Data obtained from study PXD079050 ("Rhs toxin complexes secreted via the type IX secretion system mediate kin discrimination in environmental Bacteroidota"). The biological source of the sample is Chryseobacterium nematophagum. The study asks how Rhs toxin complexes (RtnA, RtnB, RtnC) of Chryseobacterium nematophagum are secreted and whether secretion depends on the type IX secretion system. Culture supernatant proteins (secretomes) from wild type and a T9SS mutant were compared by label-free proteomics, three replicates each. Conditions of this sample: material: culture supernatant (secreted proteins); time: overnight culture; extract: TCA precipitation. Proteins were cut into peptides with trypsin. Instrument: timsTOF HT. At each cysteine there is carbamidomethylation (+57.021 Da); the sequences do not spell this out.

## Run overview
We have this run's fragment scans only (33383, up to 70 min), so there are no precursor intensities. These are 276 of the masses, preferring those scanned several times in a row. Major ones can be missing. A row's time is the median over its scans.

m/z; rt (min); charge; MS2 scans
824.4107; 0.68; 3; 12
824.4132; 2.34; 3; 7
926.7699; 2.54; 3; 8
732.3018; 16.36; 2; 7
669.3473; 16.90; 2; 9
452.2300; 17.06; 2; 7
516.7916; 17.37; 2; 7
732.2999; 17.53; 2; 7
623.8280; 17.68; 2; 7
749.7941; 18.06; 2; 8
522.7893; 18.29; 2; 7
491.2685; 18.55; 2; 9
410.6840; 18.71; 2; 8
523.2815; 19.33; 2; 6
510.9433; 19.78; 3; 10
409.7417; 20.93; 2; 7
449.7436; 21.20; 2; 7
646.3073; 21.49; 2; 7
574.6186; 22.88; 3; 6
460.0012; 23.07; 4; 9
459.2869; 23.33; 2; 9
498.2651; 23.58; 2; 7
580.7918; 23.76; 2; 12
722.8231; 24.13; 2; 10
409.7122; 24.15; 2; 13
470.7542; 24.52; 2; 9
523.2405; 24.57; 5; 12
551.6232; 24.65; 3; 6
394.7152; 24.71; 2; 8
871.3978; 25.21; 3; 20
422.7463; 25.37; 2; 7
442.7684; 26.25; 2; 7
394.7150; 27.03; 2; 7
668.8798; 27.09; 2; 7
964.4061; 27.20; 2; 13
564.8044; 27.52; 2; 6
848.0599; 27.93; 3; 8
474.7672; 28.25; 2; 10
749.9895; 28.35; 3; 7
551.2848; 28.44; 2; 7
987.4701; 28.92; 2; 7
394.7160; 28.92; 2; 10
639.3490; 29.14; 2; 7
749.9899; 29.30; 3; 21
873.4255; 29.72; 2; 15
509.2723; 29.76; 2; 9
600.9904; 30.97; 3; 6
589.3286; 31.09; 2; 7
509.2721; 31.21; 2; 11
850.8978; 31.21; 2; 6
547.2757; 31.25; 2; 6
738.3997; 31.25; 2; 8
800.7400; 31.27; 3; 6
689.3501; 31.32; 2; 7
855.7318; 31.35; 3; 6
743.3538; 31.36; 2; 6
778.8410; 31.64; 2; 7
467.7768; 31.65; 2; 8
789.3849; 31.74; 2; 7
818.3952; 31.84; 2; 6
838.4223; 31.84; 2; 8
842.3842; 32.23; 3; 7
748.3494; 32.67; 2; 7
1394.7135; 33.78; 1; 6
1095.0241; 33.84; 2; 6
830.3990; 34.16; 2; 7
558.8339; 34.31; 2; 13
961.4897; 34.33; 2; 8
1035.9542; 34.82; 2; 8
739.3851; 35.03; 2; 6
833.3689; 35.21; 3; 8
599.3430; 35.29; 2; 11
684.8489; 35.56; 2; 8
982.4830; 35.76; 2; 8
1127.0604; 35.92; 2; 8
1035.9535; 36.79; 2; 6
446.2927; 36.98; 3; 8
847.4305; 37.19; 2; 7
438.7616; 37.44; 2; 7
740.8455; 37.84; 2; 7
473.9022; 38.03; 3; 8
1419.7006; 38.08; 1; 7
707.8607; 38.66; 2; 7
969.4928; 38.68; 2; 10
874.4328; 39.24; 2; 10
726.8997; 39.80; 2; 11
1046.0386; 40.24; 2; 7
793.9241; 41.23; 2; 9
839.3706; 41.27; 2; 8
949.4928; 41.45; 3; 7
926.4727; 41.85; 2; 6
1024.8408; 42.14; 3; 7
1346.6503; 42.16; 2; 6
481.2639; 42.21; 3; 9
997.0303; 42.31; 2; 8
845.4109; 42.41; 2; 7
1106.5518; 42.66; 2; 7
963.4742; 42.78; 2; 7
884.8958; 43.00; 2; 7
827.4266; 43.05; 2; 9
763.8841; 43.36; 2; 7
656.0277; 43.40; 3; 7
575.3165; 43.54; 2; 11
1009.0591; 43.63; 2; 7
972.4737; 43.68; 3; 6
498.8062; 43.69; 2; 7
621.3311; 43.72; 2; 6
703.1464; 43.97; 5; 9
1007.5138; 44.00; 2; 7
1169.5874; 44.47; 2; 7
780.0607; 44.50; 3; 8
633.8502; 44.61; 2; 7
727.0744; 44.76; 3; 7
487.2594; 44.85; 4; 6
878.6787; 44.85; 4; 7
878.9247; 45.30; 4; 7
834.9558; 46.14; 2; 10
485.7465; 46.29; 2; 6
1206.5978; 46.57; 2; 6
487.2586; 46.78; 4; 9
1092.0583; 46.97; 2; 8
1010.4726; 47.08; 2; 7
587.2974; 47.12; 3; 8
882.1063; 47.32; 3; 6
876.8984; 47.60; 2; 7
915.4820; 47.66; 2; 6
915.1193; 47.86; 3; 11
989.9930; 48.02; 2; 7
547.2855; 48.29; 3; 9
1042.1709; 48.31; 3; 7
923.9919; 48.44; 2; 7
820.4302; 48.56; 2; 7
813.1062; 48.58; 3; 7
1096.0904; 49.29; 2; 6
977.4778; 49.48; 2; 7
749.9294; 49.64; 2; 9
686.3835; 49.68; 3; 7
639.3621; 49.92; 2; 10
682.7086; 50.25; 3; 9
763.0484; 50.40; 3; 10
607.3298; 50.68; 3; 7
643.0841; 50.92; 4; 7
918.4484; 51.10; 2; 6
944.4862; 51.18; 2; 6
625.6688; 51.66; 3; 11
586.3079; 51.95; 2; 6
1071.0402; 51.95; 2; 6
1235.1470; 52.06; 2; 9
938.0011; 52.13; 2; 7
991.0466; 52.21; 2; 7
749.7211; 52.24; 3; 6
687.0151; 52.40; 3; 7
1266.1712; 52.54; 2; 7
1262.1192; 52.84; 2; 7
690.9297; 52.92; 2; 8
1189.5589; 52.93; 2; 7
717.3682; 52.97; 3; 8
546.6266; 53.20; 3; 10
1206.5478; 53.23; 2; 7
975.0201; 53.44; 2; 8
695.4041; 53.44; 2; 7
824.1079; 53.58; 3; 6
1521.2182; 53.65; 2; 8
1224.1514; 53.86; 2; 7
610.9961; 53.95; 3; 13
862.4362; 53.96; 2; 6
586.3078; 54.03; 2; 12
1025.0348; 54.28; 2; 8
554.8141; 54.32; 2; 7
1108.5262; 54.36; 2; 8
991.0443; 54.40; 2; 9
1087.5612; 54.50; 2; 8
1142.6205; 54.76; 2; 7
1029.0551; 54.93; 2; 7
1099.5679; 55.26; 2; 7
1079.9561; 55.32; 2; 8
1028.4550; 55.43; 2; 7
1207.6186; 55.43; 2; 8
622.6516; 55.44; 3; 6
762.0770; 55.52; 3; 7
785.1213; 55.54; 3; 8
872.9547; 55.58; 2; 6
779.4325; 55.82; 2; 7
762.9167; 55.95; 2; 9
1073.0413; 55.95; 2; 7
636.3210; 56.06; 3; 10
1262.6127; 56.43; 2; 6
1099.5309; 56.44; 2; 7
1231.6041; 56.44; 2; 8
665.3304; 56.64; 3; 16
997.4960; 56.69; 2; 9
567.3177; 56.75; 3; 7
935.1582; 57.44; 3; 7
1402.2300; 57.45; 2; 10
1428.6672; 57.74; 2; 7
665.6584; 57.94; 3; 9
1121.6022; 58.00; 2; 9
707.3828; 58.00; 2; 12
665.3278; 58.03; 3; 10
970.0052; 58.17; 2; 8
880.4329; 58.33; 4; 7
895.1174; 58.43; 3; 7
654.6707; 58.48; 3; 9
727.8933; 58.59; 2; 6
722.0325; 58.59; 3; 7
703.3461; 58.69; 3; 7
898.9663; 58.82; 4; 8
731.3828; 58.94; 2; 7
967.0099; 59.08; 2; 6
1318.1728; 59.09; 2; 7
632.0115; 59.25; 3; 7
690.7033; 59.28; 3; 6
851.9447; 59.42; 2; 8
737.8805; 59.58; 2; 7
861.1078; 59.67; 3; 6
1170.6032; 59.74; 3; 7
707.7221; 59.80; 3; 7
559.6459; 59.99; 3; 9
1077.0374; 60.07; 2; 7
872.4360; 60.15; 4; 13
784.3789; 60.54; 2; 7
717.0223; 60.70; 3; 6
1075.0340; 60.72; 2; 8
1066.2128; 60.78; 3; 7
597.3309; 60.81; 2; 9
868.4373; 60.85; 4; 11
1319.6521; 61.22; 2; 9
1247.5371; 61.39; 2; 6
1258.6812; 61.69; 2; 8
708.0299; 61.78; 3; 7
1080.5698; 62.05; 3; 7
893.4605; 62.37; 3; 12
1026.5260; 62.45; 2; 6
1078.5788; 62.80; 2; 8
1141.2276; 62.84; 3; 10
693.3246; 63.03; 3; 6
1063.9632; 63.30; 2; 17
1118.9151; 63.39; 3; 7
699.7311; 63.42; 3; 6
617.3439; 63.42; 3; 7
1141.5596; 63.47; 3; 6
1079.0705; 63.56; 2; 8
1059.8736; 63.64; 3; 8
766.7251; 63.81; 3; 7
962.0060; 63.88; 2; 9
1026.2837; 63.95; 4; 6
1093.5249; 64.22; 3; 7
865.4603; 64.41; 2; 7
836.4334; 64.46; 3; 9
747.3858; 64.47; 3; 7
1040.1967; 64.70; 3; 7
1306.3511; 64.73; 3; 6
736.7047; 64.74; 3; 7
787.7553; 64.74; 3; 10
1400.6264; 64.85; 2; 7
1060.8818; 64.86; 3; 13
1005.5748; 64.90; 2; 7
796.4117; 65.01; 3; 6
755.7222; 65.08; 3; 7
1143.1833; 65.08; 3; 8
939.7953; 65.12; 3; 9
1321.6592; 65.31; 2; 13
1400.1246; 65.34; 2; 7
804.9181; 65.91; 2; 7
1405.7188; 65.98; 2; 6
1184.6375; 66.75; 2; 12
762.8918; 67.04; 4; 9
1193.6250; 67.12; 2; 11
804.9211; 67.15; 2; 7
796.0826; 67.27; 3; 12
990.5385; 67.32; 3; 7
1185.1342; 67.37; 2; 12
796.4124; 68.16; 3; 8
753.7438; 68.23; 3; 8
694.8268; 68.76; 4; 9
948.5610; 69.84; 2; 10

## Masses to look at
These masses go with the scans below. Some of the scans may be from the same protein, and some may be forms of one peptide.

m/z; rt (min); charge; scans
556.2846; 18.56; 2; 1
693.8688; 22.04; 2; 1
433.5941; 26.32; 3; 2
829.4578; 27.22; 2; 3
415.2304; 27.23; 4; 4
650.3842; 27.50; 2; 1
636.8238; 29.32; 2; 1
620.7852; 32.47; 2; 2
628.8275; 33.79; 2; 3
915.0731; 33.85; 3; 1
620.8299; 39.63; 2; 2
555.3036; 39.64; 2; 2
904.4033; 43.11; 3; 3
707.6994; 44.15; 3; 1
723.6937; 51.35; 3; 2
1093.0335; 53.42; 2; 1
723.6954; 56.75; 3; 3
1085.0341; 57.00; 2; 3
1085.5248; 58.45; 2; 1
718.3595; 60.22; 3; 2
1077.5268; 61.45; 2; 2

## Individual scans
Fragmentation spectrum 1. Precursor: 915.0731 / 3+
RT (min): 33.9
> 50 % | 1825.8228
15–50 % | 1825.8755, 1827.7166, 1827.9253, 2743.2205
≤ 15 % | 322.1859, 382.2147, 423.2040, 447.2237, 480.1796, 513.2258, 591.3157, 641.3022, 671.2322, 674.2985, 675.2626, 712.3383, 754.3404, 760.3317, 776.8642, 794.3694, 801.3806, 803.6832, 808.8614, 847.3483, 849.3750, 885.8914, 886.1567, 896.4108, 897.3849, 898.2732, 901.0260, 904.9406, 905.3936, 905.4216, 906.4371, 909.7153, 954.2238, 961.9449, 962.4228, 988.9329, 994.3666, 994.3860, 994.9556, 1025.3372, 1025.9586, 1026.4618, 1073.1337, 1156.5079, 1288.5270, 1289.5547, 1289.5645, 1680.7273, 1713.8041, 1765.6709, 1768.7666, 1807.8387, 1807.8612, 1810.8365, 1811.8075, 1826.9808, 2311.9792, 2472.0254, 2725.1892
Assigned peaks:
- 675.2626: b6-H2O
- 961.9449: y17^2
- 988.9329: y18-NH3^2
- 1025.9586: y19^2
- 1026.4618: y19^2 isotope
- 1156.5079: y21^2
- 1680.7273: y15
- 1768.7666: b18-NH3
- 2311.9792: y21
- 2472.0254: y22
Proposed peptide: GTICNM(+15.99)GAEIGATTSTFGYDDSM(+15.99)RR
Confidence: uncertain
Competing matches: none
From: Aconitate hydratase A (D1632_00970, A0A3M7LEP3), if the peptide is right

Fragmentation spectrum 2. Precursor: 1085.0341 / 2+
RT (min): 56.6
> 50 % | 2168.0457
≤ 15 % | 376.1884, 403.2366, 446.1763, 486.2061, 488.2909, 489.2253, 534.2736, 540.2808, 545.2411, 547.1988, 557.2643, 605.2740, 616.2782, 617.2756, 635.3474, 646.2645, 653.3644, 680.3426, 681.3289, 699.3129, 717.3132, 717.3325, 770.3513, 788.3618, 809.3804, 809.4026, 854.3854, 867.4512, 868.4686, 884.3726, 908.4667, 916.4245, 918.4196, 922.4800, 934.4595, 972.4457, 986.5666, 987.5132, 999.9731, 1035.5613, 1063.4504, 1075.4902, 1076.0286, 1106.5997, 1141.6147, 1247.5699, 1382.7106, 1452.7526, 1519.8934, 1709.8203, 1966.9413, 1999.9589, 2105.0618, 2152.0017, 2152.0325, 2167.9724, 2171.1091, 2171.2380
Assigned peaks:
- 403.2366: y4
- 534.2736: y5
- 545.2411: b5
- 616.2782: b6
- 681.3289: y6
- 699.3129: b7-H2O
- 717.3325: b7
- 770.3513: b8-H2O
- 788.3618: b8
- 809.4026: y7
- 916.4245: b9
- 922.4800: y8
- 934.4595: y17^2
- 999.9731: y18^2
- 1035.5613: y9
- 1063.4504: b10
- 1076.0286: precursor-H2O^2
- 1106.5997: y10
- 1247.5699: b12
- 1452.7526: y13
Proposed peptide: VAMQDATAQM(+15.99)ALLQFMQAGK
Confidence: secure
Competing matches: none
From: Aconitate hydratase A (D1632_00970, A0A3M7LEP3)

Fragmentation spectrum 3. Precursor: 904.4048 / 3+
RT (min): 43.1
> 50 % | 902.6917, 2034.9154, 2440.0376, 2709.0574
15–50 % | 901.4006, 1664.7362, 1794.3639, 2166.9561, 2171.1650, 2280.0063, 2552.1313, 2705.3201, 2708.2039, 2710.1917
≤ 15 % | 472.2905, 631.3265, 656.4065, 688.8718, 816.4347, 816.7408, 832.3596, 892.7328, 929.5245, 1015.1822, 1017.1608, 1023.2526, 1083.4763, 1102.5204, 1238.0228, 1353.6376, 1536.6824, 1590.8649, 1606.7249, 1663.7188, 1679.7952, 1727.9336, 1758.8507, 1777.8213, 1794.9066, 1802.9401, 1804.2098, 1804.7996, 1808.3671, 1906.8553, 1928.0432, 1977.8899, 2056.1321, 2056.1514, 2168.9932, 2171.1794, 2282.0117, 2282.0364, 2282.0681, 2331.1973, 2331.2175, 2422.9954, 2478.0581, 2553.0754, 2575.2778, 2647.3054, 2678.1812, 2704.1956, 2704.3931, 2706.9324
Assigned peaks:
- 1083.4763: y20^2
- 1536.6824: y13
- 1664.7362: y15
- 1777.8213: y16
- 1906.8553: y17
- 1977.8899: y18
- 2034.9154: y19
- 2280.0063: y21
- 2422.9954: y22-NH3
- 2440.0376: y22
Proposed peptide: GTICNMGAEIGATTSTFGYDDSMRR
Confidence: probable
Competing matches: none
From: Aconitate hydratase A (D1632_00970, A0A3M7LEP3)

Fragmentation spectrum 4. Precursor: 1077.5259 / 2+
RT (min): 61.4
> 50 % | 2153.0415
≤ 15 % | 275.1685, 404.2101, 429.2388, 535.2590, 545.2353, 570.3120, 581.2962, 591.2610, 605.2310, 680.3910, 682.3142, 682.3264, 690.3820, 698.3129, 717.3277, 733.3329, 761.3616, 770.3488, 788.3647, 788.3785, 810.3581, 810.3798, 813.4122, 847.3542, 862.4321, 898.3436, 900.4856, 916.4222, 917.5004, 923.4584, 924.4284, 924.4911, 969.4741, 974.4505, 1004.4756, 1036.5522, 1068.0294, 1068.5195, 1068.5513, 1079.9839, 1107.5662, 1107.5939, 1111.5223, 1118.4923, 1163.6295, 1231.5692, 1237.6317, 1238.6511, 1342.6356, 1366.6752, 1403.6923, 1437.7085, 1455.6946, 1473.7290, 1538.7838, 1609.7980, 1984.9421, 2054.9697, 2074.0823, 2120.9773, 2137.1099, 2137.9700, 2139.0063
Relative to scan 2, the neutral mass is about 15.02 Da lighter. Shared peaks include scan 2's b5, b7, b8 and b9. Moved by the same mass: that scan's y13 to 1437.7085.
Assigned peaks:
- 275.1685: y3
- 404.2101: y4
- 535.2590: y5
- 545.2353: b5
- 682.3264: y6
- 717.3277: b7
- 761.3616: y14-NH3^2
- 770.3488: b8-H2O
- 788.3647: b8
- 810.3798: y7
- 916.4222: b9
- 923.4584: y8
- 1036.5522: y9
- 1068.5195: precursor-H2O^2
- 1107.5939: y10
- 1118.4923: b11
- 1231.5692: b12
- 1238.6511: y11
- 1366.6752: y12
- 1437.7085: y13
- 1455.6946: b14-NH3
- 1538.7838: y14
- 1609.7980: y15
- 2054.9697: y19
Proposed peptide: VAMQDATAQMALLQFMQ(+0.98)AGK
Confidence: secure
Competing matches: none
From: Aconitate hydratase A (D1632_00970, A0A3M7LEP3)

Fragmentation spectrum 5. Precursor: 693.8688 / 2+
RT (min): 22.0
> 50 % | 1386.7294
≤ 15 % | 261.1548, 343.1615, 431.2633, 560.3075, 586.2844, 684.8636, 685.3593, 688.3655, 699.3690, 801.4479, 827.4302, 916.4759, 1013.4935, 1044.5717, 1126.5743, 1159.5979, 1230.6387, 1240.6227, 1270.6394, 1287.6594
Assigned peaks:
- 261.1548: y2
- 343.1615: b4
- 431.2633: y4
- 560.3075: y5
- 586.2844: b6
- 684.8636: precursor-H2O^2
- 685.3593: precursor-NH3^2
- 688.3655: y6
- 699.3690: b7
- 801.4479: y7
- 827.4302: b8
- 916.4759: y8
- 1013.4935: b10
- 1044.5717: y9
- 1126.5743: b11
- 1159.5979: y10
- 1230.6387: y11
- 1240.6227: b12
- 1270.6394: y12-NH3
- 1287.6594: y12
- 1386.7294: precursor
Proposed peptide: VGADKDLQEGINK
Confidence: secure
Competing matches: none
From: Aconitate hydratase A (D1632_00970, A0A3M7LEP3)

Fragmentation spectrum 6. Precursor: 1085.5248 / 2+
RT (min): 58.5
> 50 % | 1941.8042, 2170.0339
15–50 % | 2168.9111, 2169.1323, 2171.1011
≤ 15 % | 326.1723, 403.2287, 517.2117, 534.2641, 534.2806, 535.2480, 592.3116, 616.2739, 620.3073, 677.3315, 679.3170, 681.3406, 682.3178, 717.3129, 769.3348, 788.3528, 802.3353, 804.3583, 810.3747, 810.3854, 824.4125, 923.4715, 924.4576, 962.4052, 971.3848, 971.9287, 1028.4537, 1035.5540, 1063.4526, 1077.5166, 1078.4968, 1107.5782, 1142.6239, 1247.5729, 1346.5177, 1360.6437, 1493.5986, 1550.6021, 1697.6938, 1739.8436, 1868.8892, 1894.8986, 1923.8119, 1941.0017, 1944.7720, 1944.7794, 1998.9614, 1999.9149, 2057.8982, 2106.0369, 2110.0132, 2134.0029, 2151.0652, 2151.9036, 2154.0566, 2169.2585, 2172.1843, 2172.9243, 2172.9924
Relative to scan 2, this peptide measures about 0.98 Da heavier. Recurring here: that scan's b6, b8, b10, b12, y4, y5 and y6. Moved by the same mass: scan 2's y7 to 810.3854, y8 to 923.4715, y10 to 1107.5782.
Assigned peaks:
- 403.2287: y4
- 534.2641: y5
- 616.2739: b6
- 681.3406: y6
- 717.3129: b7
- 788.3528: b8
- 810.3854: y7
- 923.4715: y8
- 1063.4526: b10
- 1107.5782: y10
- 1247.5729: b12
- 1360.6437: b13
- 1868.8892: y17
- 1999.9149: y18
- 2170.0339: precursor
Proposed peptide: VAMQDATAQM(+15.99)ALLQ(+0.98)FMQAGK
Confidence: favoured
Competing matches: none
From: Aconitate hydratase A (D1632_00970, A0A3M7LEP3), if the peptide is right

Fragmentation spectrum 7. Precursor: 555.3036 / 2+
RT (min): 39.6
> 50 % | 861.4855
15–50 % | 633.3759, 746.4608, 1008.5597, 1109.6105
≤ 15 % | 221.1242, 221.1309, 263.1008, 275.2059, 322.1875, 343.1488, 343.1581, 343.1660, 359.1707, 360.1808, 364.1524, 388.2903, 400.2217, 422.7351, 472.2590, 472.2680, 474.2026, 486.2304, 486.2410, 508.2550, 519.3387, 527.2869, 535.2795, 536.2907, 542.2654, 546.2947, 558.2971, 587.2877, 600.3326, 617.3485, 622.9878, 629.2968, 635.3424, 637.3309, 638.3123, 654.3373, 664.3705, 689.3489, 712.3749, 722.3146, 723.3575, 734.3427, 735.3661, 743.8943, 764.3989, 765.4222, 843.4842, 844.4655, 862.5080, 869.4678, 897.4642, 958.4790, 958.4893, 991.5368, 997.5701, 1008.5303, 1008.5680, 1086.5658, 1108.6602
Assigned peaks:
- 221.1309: a2
- 263.1008: int FD
- 275.2059: y2
- 364.1524: b3
- 388.2903: y3
- 422.7351: y7-NH3^2
- 472.2590: int INMI
- 474.2026: int DINM
- 519.3387: y4
- 546.2947: precursor-H2O^2
- 633.3759: y5
- 722.3146: b6
- 746.4608: y6
- 843.4842: y7-H2O
- 844.4655: y7-NH3
- 861.4855: y7
- 991.5368: y8-NH3
- 1008.5597: y8
- 1109.6105: precursor
Proposed peptide: TFDINMIKK
Confidence: secure
Competing matches: none
From: Aconitate hydratase A (D1632_00970, A0A3M7LEP3)

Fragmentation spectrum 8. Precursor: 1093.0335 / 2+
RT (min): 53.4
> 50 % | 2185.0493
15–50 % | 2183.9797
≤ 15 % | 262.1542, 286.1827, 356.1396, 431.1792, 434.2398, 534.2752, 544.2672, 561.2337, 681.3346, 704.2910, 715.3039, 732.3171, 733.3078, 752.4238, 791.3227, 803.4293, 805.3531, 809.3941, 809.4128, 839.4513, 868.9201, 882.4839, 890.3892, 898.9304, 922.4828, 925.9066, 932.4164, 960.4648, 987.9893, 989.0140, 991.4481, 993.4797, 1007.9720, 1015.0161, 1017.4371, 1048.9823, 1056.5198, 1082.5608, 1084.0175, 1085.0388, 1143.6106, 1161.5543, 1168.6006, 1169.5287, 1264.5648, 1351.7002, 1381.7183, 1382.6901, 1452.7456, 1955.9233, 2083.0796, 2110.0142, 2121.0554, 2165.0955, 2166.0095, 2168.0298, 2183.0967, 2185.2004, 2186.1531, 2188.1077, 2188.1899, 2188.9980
Against scan 2, this peptide measures about 16.00 Da heavier. The peaks in common include that scan's y5, y6, y7, y8 and y13. Shifted by that mass, divided by the ion's charge: that scan's b5 to 561.2337, b9 to 932.4164, y18^2 to 1007.9720.
Assigned peaks:
- 534.2752: y5
- 561.2337: b5
- 681.3346: y6
- 715.3039: b7-H2O
- 733.3078: b7
- 809.3941: y7
- 922.4828: y8
- 932.4164: b9
- 1007.9720: y18^2
- 1084.0175: precursor-H2O^2
- 1381.7183: y12
- 1452.7456: y13
- 2185.0493: precursor
Proposed peptide: VAM(+15.99)QDATAQM(+15.99)ALLQFMQAGK
Confidence: probable
Competing matches: none
From: Aconitate hydratase A (D1632_00970, A0A3M7LEP3)

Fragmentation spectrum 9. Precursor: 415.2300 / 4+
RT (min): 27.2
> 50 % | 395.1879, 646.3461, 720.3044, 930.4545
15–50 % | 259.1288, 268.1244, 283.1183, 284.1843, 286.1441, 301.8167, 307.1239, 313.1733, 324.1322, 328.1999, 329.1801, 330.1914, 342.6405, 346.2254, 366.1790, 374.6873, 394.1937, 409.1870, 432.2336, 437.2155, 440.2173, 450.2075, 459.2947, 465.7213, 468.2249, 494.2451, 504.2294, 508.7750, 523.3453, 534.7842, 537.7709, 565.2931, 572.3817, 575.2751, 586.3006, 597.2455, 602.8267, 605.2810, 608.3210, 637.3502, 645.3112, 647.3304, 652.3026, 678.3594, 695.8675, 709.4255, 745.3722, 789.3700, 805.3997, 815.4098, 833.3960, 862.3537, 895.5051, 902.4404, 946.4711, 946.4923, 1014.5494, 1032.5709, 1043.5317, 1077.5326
Assigned peaks:
- 328.1999: y3-H2O
- 329.1801: y3-NH3
- 459.2947: y4
- 572.3817: y5
- 602.8267: y11^2
- 637.3502: y12-H2O^2
- 646.3461: y12^2
- 895.5051: y8
- 1014.5494: y9-H2O
- 1032.5709: y9
Proposed peptide: VAVPSTAHADHLIQAK
Confidence: probable
Competing matches: none
From: Aconitate hydratase A (D1632_00970, A0A3M7LEP3)

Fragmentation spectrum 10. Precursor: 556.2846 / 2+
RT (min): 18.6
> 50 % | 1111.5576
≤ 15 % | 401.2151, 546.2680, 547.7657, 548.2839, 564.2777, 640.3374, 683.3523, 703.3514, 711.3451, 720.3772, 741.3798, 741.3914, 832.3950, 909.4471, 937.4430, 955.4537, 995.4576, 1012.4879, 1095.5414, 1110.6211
Assigned peaks:
- 401.2151: y3
- 546.2680: y4-H2O
- 547.7657: precursor-NH3^2
- 548.2839: b4
- 564.2777: y4
- 683.3523: a5
- 703.3514: y5-NH3
- 711.3451: b5
- 720.3772: y5
- 832.3950: y6-NH3
- 909.4471: a7
- 937.4430: b7
- 995.4576: y7-NH3
- 1012.4879: y7
- 1111.5576: precursor
Proposed peptide: VYERYPER
Confidence: secure
Competing matches: none
From: Aconitate hydratase A (D1632_00970, A0A3M7LEP3)

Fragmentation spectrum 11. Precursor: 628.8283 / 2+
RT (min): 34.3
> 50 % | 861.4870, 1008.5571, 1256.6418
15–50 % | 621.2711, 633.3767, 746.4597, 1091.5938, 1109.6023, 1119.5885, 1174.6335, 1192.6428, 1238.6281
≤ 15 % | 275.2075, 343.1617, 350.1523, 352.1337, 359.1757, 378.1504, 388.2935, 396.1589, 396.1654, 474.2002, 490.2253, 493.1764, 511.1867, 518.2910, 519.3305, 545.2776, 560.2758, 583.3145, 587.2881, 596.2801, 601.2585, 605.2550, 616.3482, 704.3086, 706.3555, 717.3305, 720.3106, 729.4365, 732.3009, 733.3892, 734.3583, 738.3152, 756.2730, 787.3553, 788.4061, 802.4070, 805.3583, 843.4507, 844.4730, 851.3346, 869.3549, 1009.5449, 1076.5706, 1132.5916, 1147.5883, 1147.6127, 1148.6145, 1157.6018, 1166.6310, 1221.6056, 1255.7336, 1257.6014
Against scan 7, the neutral mass is about 147.05 Da heavier. The peaks in common include scan 7's y2, y3, y4, y5, y6, y7 and y8. Shifted by that mass: that scan's b6 to 869.3549 (b7 here).
Assigned peaks:
- 275.2075: y2
- 343.1617: int DIN
- 359.1757: int INM
- 378.1504: b3-H2O
- 388.2935: y3
- 396.1589: b3
- 474.2002: int DINM
- 493.1764: b4-H2O
- 511.1867: b4
- 519.3305: y4
- 560.2758: b5-CH4SO
- 616.3482: y5-NH3
- 633.3767: y5
- 729.4365: y6-NH3
- 738.3152: b6
- 746.4597: y6
- 805.3583: b7-CH4SO
- 861.4870: y7
- 869.3549: b7
- 1008.5571: y8
- 1091.5938: y9-H2O
- 1109.6023: y9
- 1256.6418: precursor
Proposed peptide: M(+15.99)TFDINMIKK
Confidence: secure
Competing matches: none
From: Aconitate hydratase A (D1632_00970, A0A3M7LEP3)

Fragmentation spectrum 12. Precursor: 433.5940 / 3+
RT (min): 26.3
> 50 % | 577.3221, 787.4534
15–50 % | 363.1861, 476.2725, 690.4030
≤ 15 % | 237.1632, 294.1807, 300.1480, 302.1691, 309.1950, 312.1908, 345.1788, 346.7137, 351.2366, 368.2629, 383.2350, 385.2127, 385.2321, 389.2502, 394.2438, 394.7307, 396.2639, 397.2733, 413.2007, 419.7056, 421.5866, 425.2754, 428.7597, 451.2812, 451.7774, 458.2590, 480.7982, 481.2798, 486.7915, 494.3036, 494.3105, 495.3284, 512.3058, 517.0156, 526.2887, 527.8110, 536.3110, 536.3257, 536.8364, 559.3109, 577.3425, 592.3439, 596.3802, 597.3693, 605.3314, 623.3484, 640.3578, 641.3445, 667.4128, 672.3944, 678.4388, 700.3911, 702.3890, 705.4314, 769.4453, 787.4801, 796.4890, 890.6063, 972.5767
Assigned peaks:
- 294.1807: int PLT-H2O
- 302.1691: int TLS
- 309.1950: b3-H2O
- 312.1908: int PLT
- 345.1788: y3-H2O
- 363.1861: y3
- 385.2321: y7-H2O^2
- 396.2639: int GKPL
- 425.2754: int PLTL
- 458.2590: y4-H2O
- 476.2725: y4
- 486.7915: y9^2
- 494.3105: b5-H2O
- 512.3058: b10^2
- 527.8110: y10-NH3^2
- 536.3257: y10^2
- 559.3109: y5-H2O
- 577.3221: y5
- 577.3425: y11-NH3^2
- 592.3439: b6-NH3
- 672.3944: y6-H2O
- 690.4030: y6
- 705.4314: b7-NH3
- 769.4453: y7-H2O
- 787.4534: y7
- 972.5767: y9
Proposed peptide: QVVGKPLTLSEK
Confidence: secure
Competing matches: none
From: Aconitate hydratase A (D1632_00970, A0A3M7LEP3)

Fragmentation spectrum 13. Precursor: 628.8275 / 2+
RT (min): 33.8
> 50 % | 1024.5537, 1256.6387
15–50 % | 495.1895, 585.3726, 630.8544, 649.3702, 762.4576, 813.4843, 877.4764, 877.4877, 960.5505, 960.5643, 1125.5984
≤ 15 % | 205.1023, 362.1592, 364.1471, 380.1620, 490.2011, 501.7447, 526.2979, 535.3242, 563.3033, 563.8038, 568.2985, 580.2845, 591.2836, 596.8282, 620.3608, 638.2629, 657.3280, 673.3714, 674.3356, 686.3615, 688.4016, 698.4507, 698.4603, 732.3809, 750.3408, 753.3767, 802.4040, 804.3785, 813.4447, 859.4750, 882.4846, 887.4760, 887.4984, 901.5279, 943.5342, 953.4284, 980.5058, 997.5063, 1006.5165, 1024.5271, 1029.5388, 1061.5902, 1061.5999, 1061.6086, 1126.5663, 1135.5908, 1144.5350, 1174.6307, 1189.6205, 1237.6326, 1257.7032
Assigned peaks:
- 205.1023: a2
- 362.1592: b3-H2O
- 380.1620: b3
- 495.1895: b4
- 535.3242: y4
- 563.3033: y9^2
- 563.8038: y9^2 isotope
- 585.3726: y5-CH4SO
- 649.3702: y5
- 698.4603: y6-CH4SO
- 762.4576: y6
- 813.4843: y7-CH4SO
- 859.4750: y7-H2O
- 877.4764: y7
- 960.5505: y8-CH4SO
- 1024.5537: y8
- 1061.5999: y9-CH4SO
- 1125.5984: y9
- 1256.6387: precursor
Proposed peptide: MTFDINM(+15.99)IKK
Confidence: secure
Competing matches: none
From: Aconitate hydratase A (D1632_00970, A0A3M7LEP3)

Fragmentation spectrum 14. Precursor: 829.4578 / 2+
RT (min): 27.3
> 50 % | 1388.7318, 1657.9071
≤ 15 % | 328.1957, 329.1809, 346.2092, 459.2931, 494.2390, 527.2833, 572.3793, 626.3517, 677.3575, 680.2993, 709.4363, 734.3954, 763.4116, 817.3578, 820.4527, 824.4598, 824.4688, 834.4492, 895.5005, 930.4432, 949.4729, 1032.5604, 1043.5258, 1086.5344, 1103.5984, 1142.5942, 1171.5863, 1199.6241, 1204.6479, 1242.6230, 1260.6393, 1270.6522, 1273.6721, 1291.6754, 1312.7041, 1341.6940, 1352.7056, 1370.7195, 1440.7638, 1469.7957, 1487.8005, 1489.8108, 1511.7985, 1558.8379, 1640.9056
Same neutral mass as scan 9, in a different charge state and at about the same time. Shared peaks include that scan's y4, y5, y8 and y9.
Assigned peaks:
- 328.1957: y3-H2O
- 329.1809: y3-NH3
- 346.2092: y3
- 459.2931: y4
- 494.2390: int PSTAH
- 572.3793: y5
- 626.3517: b7
- 709.4363: y6
- 763.4116: b8
- 820.4527: precursor-H2O^2
- 824.4598: y7
- 834.4492: b9
- 895.5005: y8
- 949.4729: b10
- 1032.5604: y9
- 1086.5344: b11
- 1103.5984: y10
- 1199.6241: b12
- 1204.6479: y11
- 1273.6721: y12-H2O
- 1291.6754: y12
- 1312.7041: b13
- 1370.7195: y13-H2O
- 1388.7318: y13
- 1440.7638: b14
- 1469.7957: y14-H2O
- 1487.8005: y14
- 1511.7985: b15
- 1558.8379: y15
- 1657.9071: precursor
Proposed peptide: VAVPSTAHADHLIQAK
Confidence: secure
Competing matches: none
From: Aconitate hydratase A (D1632_00970, A0A3M7LEP3)

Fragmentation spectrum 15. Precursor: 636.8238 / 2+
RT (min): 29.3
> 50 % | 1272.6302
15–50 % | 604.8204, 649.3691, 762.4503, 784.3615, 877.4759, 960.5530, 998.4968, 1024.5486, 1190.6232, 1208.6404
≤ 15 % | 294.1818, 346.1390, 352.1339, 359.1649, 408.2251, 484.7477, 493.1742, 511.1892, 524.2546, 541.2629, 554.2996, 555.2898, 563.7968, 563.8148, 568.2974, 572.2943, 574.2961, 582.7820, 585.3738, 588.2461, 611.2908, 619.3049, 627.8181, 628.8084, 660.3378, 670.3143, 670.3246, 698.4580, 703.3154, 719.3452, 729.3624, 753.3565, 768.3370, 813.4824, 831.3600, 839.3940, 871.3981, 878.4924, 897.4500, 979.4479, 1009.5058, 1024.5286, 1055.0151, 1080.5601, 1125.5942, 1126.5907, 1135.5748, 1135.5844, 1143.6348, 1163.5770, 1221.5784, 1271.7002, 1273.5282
Compared with scan 11, this peptide measures about 15.99 Da heavier. Shared peaks include scan 11's b4. Shifted by that mass: scan 11's y5 to 649.3691, y6 to 762.4503, y7 to 877.4759, y8 to 1024.5486, y9 to 1125.5942.
Assigned peaks:
- 493.1742: b4-H2O
- 511.1892: b4
- 554.2996: y9-H2O^2
- 585.3738: y5-CH4SO
- 604.8204: precursor-CH4SO^2
- 627.8181: precursor-H2O^2
- 649.3691: y5
- 698.4580: y6-CH4SO
- 762.4503: y6
- 813.4824: y7-CH4SO
- 877.4759: y7
- 960.5530: y8-CH4SO
- 1024.5486: y8
- 1125.5942: y9
- 1272.6302: precursor
Proposed peptide: M(+15.99)TFDINM(+15.99)IKK
Confidence: secure
Competing matches: none
From: Aconitate hydratase A (D1632_00970, A0A3M7LEP3)
Likely co-fragmented peptide: M(+15.99)KTINDFNFK, charge 2, m/z 637.32; its peaks: y2 294.1818, y3 408.2251, y4 555.2898, y5 670.3143, y6 784.3615, y7 897.4500, y8 998.4968, y9 1126.5907

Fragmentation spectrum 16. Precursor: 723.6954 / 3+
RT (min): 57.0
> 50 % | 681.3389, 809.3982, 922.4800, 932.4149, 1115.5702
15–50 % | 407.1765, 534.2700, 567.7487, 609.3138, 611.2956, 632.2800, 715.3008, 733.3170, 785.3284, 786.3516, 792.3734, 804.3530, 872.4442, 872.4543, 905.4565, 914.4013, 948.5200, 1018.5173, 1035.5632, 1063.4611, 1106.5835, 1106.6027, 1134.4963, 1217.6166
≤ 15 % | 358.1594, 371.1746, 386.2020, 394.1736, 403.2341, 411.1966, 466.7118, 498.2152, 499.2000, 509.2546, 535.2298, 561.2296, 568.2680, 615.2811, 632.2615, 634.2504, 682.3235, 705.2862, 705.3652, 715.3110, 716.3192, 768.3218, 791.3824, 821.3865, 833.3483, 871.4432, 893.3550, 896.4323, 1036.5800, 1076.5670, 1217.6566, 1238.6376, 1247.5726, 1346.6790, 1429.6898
The same neutral mass as scan 2, at another charge and at about the same time. A modification may sit on another residue here, which would move the fragments between the two sites. Recurring here: that scan's b12, y4, y5, y6, y7, y8, y9 and y10.
Assigned peaks:
- 386.2020: y4-NH3
- 403.2341: y4
- 407.1765: int QFM
- 534.2700: y5
- 535.2298: int QFMQ
- 561.2296: b5
- 632.2800: b6
- 681.3389: y6
- 715.3110: b7-H2O
- 733.3170: b7
- 786.3516: b8-H2O
- 792.3734: y7-NH3
- 804.3530: b8
- 809.3982: y7
- 905.4565: y8-NH3
- 914.4013: b9-H2O
- 922.4800: y8
- 932.4149: b9
- 1035.5632: y9
- 1063.4611: b10
- 1106.6027: y10
- 1134.4963: b11
- 1247.5726: b12
Proposed peptide: VAM(+15.99)QDATAQMALLQFMQAGK
Confidence: secure
Competing matches: none
From: Aconitate hydratase A (D1632_00970, A0A3M7LEP3)

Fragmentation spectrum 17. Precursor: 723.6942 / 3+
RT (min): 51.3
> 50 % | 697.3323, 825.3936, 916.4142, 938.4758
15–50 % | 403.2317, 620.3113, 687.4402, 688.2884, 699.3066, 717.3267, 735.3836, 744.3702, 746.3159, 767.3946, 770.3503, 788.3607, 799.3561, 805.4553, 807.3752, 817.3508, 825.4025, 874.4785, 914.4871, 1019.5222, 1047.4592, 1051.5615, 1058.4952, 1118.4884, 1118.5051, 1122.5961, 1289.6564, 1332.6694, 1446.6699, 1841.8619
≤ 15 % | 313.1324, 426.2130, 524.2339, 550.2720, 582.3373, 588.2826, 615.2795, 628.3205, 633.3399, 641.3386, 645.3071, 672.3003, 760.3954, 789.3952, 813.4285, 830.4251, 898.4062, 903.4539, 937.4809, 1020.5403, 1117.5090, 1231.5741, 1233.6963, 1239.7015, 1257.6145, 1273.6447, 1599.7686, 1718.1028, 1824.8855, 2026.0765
Same neutral mass as scan 2, at another charge, but 5 min earlier. A modification may sit on another residue here, which would move the fragments between the two sites. The peaks in common include that scan's b7, b8, b9 and y4.
Assigned peaks:
- 403.2317: y4
- 550.2720: y5
- 633.3399: y6-CH4SO
- 697.3323: y6
- 699.3066: b7-H2O
- 717.3267: b7
- 770.3503: b8-H2O
- 788.3607: b8
- 825.3936: y7
- 874.4785: y8-CH4SO
- 898.4062: b9-H2O
- 916.4142: b9
- 938.4758: y8
- 1047.4592: b10
- 1051.5615: y9
- 1118.5051: b11
- 1122.5961: y10
- 1231.5741: b12
Proposed peptide: VAMQDATAQMALLQFM(+15.99)QAGK
Confidence: secure
Competing matches: none
From: Aconitate hydratase A (D1632_00970, A0A3M7LEP3)

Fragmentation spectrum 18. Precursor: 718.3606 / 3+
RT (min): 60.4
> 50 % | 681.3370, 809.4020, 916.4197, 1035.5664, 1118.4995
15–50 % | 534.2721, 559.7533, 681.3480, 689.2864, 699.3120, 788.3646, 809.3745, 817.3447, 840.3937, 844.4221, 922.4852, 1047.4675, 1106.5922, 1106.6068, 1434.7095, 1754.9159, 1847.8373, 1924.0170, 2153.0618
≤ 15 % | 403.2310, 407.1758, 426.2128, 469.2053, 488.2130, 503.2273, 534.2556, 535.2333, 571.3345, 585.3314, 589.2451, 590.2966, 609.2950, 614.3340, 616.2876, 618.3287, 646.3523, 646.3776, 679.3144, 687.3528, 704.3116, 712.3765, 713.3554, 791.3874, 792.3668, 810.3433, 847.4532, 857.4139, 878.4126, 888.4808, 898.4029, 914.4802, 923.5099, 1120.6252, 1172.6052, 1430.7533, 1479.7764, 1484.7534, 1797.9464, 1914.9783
Against scan 4, this peptide measures about 0.98 Da lighter. Recurring here: scan 4's b8, b9 and b11. Shifted by that mass: scan 4's y4 to 403.2310, y5 to 534.2721, y6 to 681.3370, y7 to 809.4020, y8 to 922.4852.
Assigned peaks:
- 403.2310: y4
- 407.1758: int QFM
- 534.2721: y5
- 535.2333: int QFMQ
- 681.3370: y6
- 699.3120: b7-H2O
- 788.3646: b8
- 792.3668: y7-NH3
- 809.4020: y7
- 898.4029: b9-H2O
- 916.4197: b9
- 922.4852: y8
- 1035.5664: y9
- 1047.4675: b10
- 1106.6068: y10
- 1118.4995: b11
- 2153.0618: precursor
Proposed peptide: VAMQDATAQMALLQFMQAGK
Confidence: secure
Competing matches: none
From: Aconitate hydratase A (D1632_00970, A0A3M7LEP3)

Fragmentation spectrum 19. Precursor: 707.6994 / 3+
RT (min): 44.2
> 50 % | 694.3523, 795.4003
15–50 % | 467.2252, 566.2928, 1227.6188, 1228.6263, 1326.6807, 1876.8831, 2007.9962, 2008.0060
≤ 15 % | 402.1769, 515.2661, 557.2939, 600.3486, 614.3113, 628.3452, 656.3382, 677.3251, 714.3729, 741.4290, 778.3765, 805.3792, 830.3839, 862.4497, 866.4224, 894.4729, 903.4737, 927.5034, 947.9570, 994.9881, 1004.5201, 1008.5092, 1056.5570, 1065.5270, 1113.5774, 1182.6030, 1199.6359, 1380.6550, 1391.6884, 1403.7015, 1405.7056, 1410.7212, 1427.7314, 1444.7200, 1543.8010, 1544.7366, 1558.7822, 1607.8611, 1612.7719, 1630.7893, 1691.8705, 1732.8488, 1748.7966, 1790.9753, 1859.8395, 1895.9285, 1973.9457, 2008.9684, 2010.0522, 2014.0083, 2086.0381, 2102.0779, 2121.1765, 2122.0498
Assigned peaks:
- 402.1769: int YTH
- 467.2252: y3
- 557.2939: b9^2
- 566.2928: y4
- 600.3486: a5
- 614.3113: b10^2
- 628.3452: b5
- 677.3251: y5-NH3
- 694.3523: y5
- 714.3729: b12^2
- 741.4290: b6
- 778.3765: y6-NH3
- 795.4003: y6
- 866.4224: y14^2
- 894.4729: y7
- 927.5034: b7
- 947.9570: y15^2
- 1008.5092: y8
- 1056.5570: b8
- 1065.5270: y9
- 1113.5774: b9
- 1227.6188: b10
- 1228.6263: b10 isotope
- 1326.6807: b11
- 1380.6550: y11
- 1410.7212: b12-NH3
- 1427.7314: b12
- 1612.7719: y13-H2O
- 1630.7893: y13
- 1876.8831: y15-H2O
- 2007.9962: y16
Proposed peptide: ILYTHLWEGNVTQVYER
Confidence: secure
Competing matches: none
From: Aconitate hydratase A (D1632_00970, A0A3M7LEP3)

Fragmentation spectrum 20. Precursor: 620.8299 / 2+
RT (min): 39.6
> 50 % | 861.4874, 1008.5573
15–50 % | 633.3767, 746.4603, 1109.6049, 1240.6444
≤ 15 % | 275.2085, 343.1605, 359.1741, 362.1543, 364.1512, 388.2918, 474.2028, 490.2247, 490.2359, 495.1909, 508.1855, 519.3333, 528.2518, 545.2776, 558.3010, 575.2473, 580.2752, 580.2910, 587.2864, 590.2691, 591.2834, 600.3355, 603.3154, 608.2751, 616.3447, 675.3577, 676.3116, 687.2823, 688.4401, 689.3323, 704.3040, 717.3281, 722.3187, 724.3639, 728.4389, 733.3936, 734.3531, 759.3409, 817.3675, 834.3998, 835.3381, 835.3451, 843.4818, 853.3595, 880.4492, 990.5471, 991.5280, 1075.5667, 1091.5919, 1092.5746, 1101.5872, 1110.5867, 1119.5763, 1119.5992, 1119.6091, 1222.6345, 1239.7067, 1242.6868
Against scan 13, this peptide measures about 16.00 Da lighter. The peaks in common include that scan's b4. Shifted by that mass: scan 13's y4 to 519.3333, y5 to 633.3767, y6 to 746.4603, y7 to 861.4874, y8 to 1008.5573.
Assigned peaks:
- 275.2085: y2
- 343.1605: int DIN
- 359.1741: int INM
- 362.1543: b3-H2O
- 364.1512: int TFD
- 388.2918: y3
- 474.2028: int DINM
- 495.1909: b4
- 519.3333: y4
- 590.2691: b5-H2O
- 608.2751: b5
- 616.3447: y5-NH3
- 633.3767: y5
- 704.3040: b6-H2O
- 722.3187: b6
- 746.4603: y6
- 835.3451: b7-H2O
- 843.4818: y7-H2O
- 853.3595: b7
- 861.4874: y7
- 990.5471: y8-H2O
- 991.5280: y8-NH3
- 1008.5573: y8
- 1091.5919: y9-H2O
- 1092.5746: y9-NH3
- 1109.6049: y9
- 1240.6444: precursor
Proposed peptide: MTFDINMIKK
Confidence: secure
Competing matches: none
From: Aconitate hydratase A (D1632_00970, A0A3M7LEP3)

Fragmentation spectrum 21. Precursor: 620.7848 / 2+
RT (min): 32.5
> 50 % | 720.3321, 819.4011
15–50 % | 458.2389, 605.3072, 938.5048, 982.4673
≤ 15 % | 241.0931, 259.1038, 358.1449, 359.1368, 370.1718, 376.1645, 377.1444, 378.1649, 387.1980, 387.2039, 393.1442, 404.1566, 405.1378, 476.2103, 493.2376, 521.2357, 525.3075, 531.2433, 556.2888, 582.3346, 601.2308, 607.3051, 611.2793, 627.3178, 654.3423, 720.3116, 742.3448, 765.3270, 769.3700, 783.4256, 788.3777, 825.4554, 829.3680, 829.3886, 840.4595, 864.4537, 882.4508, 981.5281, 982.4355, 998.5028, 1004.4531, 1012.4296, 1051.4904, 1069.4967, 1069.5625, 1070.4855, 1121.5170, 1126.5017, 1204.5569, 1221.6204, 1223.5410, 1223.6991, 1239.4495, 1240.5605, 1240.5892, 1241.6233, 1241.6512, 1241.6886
Assigned peaks:
- 241.0931: b3-H2O
- 259.1038: b3
- 370.1718: y3-NH3
- 378.1649: int YVD
- 387.1980: y3
- 404.1566: b4-H2O
- 405.1378: b4-NH3
- 458.2389: y4
- 493.2376: a5
- 521.2357: b5
- 605.3072: y5
- 720.3321: y6
- 765.3270: b7-H2O
- 819.4011: y7
- 982.4673: y8
- 1051.4904: y9-H2O
- 1069.4967: y9
- 1240.5605: precursor
Proposed peptide: GNSYVDFAPDR
Confidence: secure
Competing matches: none
From: Aconitate hydratase A (D1632_00970, A0A3M7LEP3)

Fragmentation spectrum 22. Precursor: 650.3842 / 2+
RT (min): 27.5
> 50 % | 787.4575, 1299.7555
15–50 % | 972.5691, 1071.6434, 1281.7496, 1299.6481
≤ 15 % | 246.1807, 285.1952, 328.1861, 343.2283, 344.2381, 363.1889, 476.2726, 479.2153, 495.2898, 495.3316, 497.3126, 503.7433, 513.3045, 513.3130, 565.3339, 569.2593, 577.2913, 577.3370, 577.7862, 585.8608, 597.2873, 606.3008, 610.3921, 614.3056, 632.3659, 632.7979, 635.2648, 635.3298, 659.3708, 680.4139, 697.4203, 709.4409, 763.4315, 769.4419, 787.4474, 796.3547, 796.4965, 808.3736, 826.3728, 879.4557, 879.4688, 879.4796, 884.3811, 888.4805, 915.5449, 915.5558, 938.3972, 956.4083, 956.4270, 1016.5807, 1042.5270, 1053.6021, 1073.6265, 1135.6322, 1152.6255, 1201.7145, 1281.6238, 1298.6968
Against scan 12, this peptide measures about 0.99 Da heavier. Recurring here: scan 12's y3, y4, y7 and y9.
Assigned peaks:
- 285.1952: int VGK
- 328.1861: b3
- 363.1889: y3
- 476.2726: y4
- 495.2898: b5-H2O
- 513.3045: b5
- 585.8608: y11^2
- 769.4419: y7-H2O
- 787.4575: y7
- 915.5558: y8
- 972.5691: y9
- 1071.6434: y10
- 1135.6322: b11-H2O
- 1299.7555: precursor
Proposed peptide: Q(+0.98)VVGKPLTLSEK
Confidence: secure
Competing matches: none
From: Aconitate hydratase A (D1632_00970, A0A3M7LEP3)

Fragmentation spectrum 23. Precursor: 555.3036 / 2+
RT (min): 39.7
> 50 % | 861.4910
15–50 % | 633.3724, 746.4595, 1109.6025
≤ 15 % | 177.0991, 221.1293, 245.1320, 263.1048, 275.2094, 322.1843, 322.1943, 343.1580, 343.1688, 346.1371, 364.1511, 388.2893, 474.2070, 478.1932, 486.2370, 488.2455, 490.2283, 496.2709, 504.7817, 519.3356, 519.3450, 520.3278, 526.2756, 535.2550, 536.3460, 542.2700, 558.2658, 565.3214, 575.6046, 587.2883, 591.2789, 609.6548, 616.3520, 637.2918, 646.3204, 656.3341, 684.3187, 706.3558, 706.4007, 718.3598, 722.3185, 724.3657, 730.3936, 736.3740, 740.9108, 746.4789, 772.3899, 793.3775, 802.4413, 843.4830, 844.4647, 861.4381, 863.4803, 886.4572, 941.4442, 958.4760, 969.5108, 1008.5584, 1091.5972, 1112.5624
Same precursor as scan 7 and at about the same time. Recurring here: scan 7's b6, y2, y3, y4, y5, y6, y7 and y8.
Assigned peaks:
- 221.1293: a2
- 245.1320: int MI
- 263.1048: int FD
- 275.2094: y2
- 346.1371: b3-H2O
- 364.1511: b3
- 388.2893: y3
- 490.2283: int FDIN
- 496.2709: y8-NH3^2
- 504.7817: y8^2
- 519.3356: y4
- 591.2789: b5
- 616.3520: y5-NH3
- 633.3724: y5
- 722.3185: b6
- 746.4595: y6
- 843.4830: y7-H2O
- 844.4647: y7-NH3
- 861.4910: y7
- 1008.5584: y8
- 1109.6025: precursor
Proposed peptide: TFDINMIKK
Confidence: secure
Competing matches: none
From: Aconitate hydratase A (D1632_00970, A0A3M7LEP3)

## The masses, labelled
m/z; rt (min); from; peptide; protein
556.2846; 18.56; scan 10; VYERYPER; Aconitate hydratase A (A0A3M7LEP3)
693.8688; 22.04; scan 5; VGADKDLQEGINK; Aconitate hydratase A (A0A3M7LEP3)
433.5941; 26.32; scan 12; QVVGKPLTLSEK; Aconitate hydratase A (A0A3M7LEP3)
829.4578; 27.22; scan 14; VAVPSTAHADHLIQAK; Aconitate hydratase A (A0A3M7LEP3)
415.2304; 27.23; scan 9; VAVPSTAHADHLIQAK; Aconitate hydratase A (A0A3M7LEP3)
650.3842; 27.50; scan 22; Q(+0.98)VVGKPLTLSEK; Aconitate hydratase A (A0A3M7LEP3)
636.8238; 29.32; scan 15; M(+15.99)TFDINM(+15.99)IKK; Aconitate hydratase A (A0A3M7LEP3)
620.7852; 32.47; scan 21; GNSYVDFAPDR; Aconitate hydratase A (A0A3M7LEP3)
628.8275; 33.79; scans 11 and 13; M(+15.99)TFDINMIKK; Aconitate hydratase A (A0A3M7LEP3)
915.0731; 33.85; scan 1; GTICNM(+15.99)GAEIGATTSTFGYDDSM(+15.99)RR (uncertain); Aconitate hydratase A (A0A3M7LEP3), if the peptide is right
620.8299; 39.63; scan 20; MTFDINMIKK; Aconitate hydratase A (A0A3M7LEP3)
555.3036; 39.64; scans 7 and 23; TFDINMIKK; Aconitate hydratase A (A0A3M7LEP3)
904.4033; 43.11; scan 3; GTICNMGAEIGATTSTFGYDDSMRR; Aconitate hydratase A (A0A3M7LEP3)
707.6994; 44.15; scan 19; ILYTHLWEGNVTQVYER; Aconitate hydratase A (A0A3M7LEP3)
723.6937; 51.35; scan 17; VAMQDATAQMALLQFM(+15.99)QAGK; Aconitate hydratase A (A0A3M7LEP3)
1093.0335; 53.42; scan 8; VAM(+15.99)QDATAQM(+15.99)ALLQFMQAGK; Aconitate hydratase A (A0A3M7LEP3)
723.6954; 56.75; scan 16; VAM(+15.99)QDATAQMALLQFMQAGK; Aconitate hydratase A (A0A3M7LEP3)
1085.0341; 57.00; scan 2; VAMQDATAQM(+15.99)ALLQFMQAGK; Aconitate hydratase A (A0A3M7LEP3)
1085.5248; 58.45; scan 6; VAMQDATAQM(+15.99)ALLQ(+0.98)FMQAGK (uncertain); Aconitate hydratase A (A0A3M7LEP3), if the peptide is right
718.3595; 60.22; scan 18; VAMQDATAQMALLQFMQAGK; Aconitate hydratase A (A0A3M7LEP3)
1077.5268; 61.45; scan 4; VAMQDATAQMALLQFMQ(+0.98)AGK; Aconitate hydratase A (A0A3M7LEP3)

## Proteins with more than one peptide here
- Scans 2, 3, 4, 5, 7, 8, 9, 10, 11, 12, 13, 14, 15, 16, 17, 18, 19, 20, 21, 22 and 23: 10 peptides of Aconitate hydratase A (D1632_00970, A0A3M7LEP3). These scans cover residues 1-18, 24-83, 86-114 and 249-273 of its 756 residues. Scans 1 and 6 may belong here too.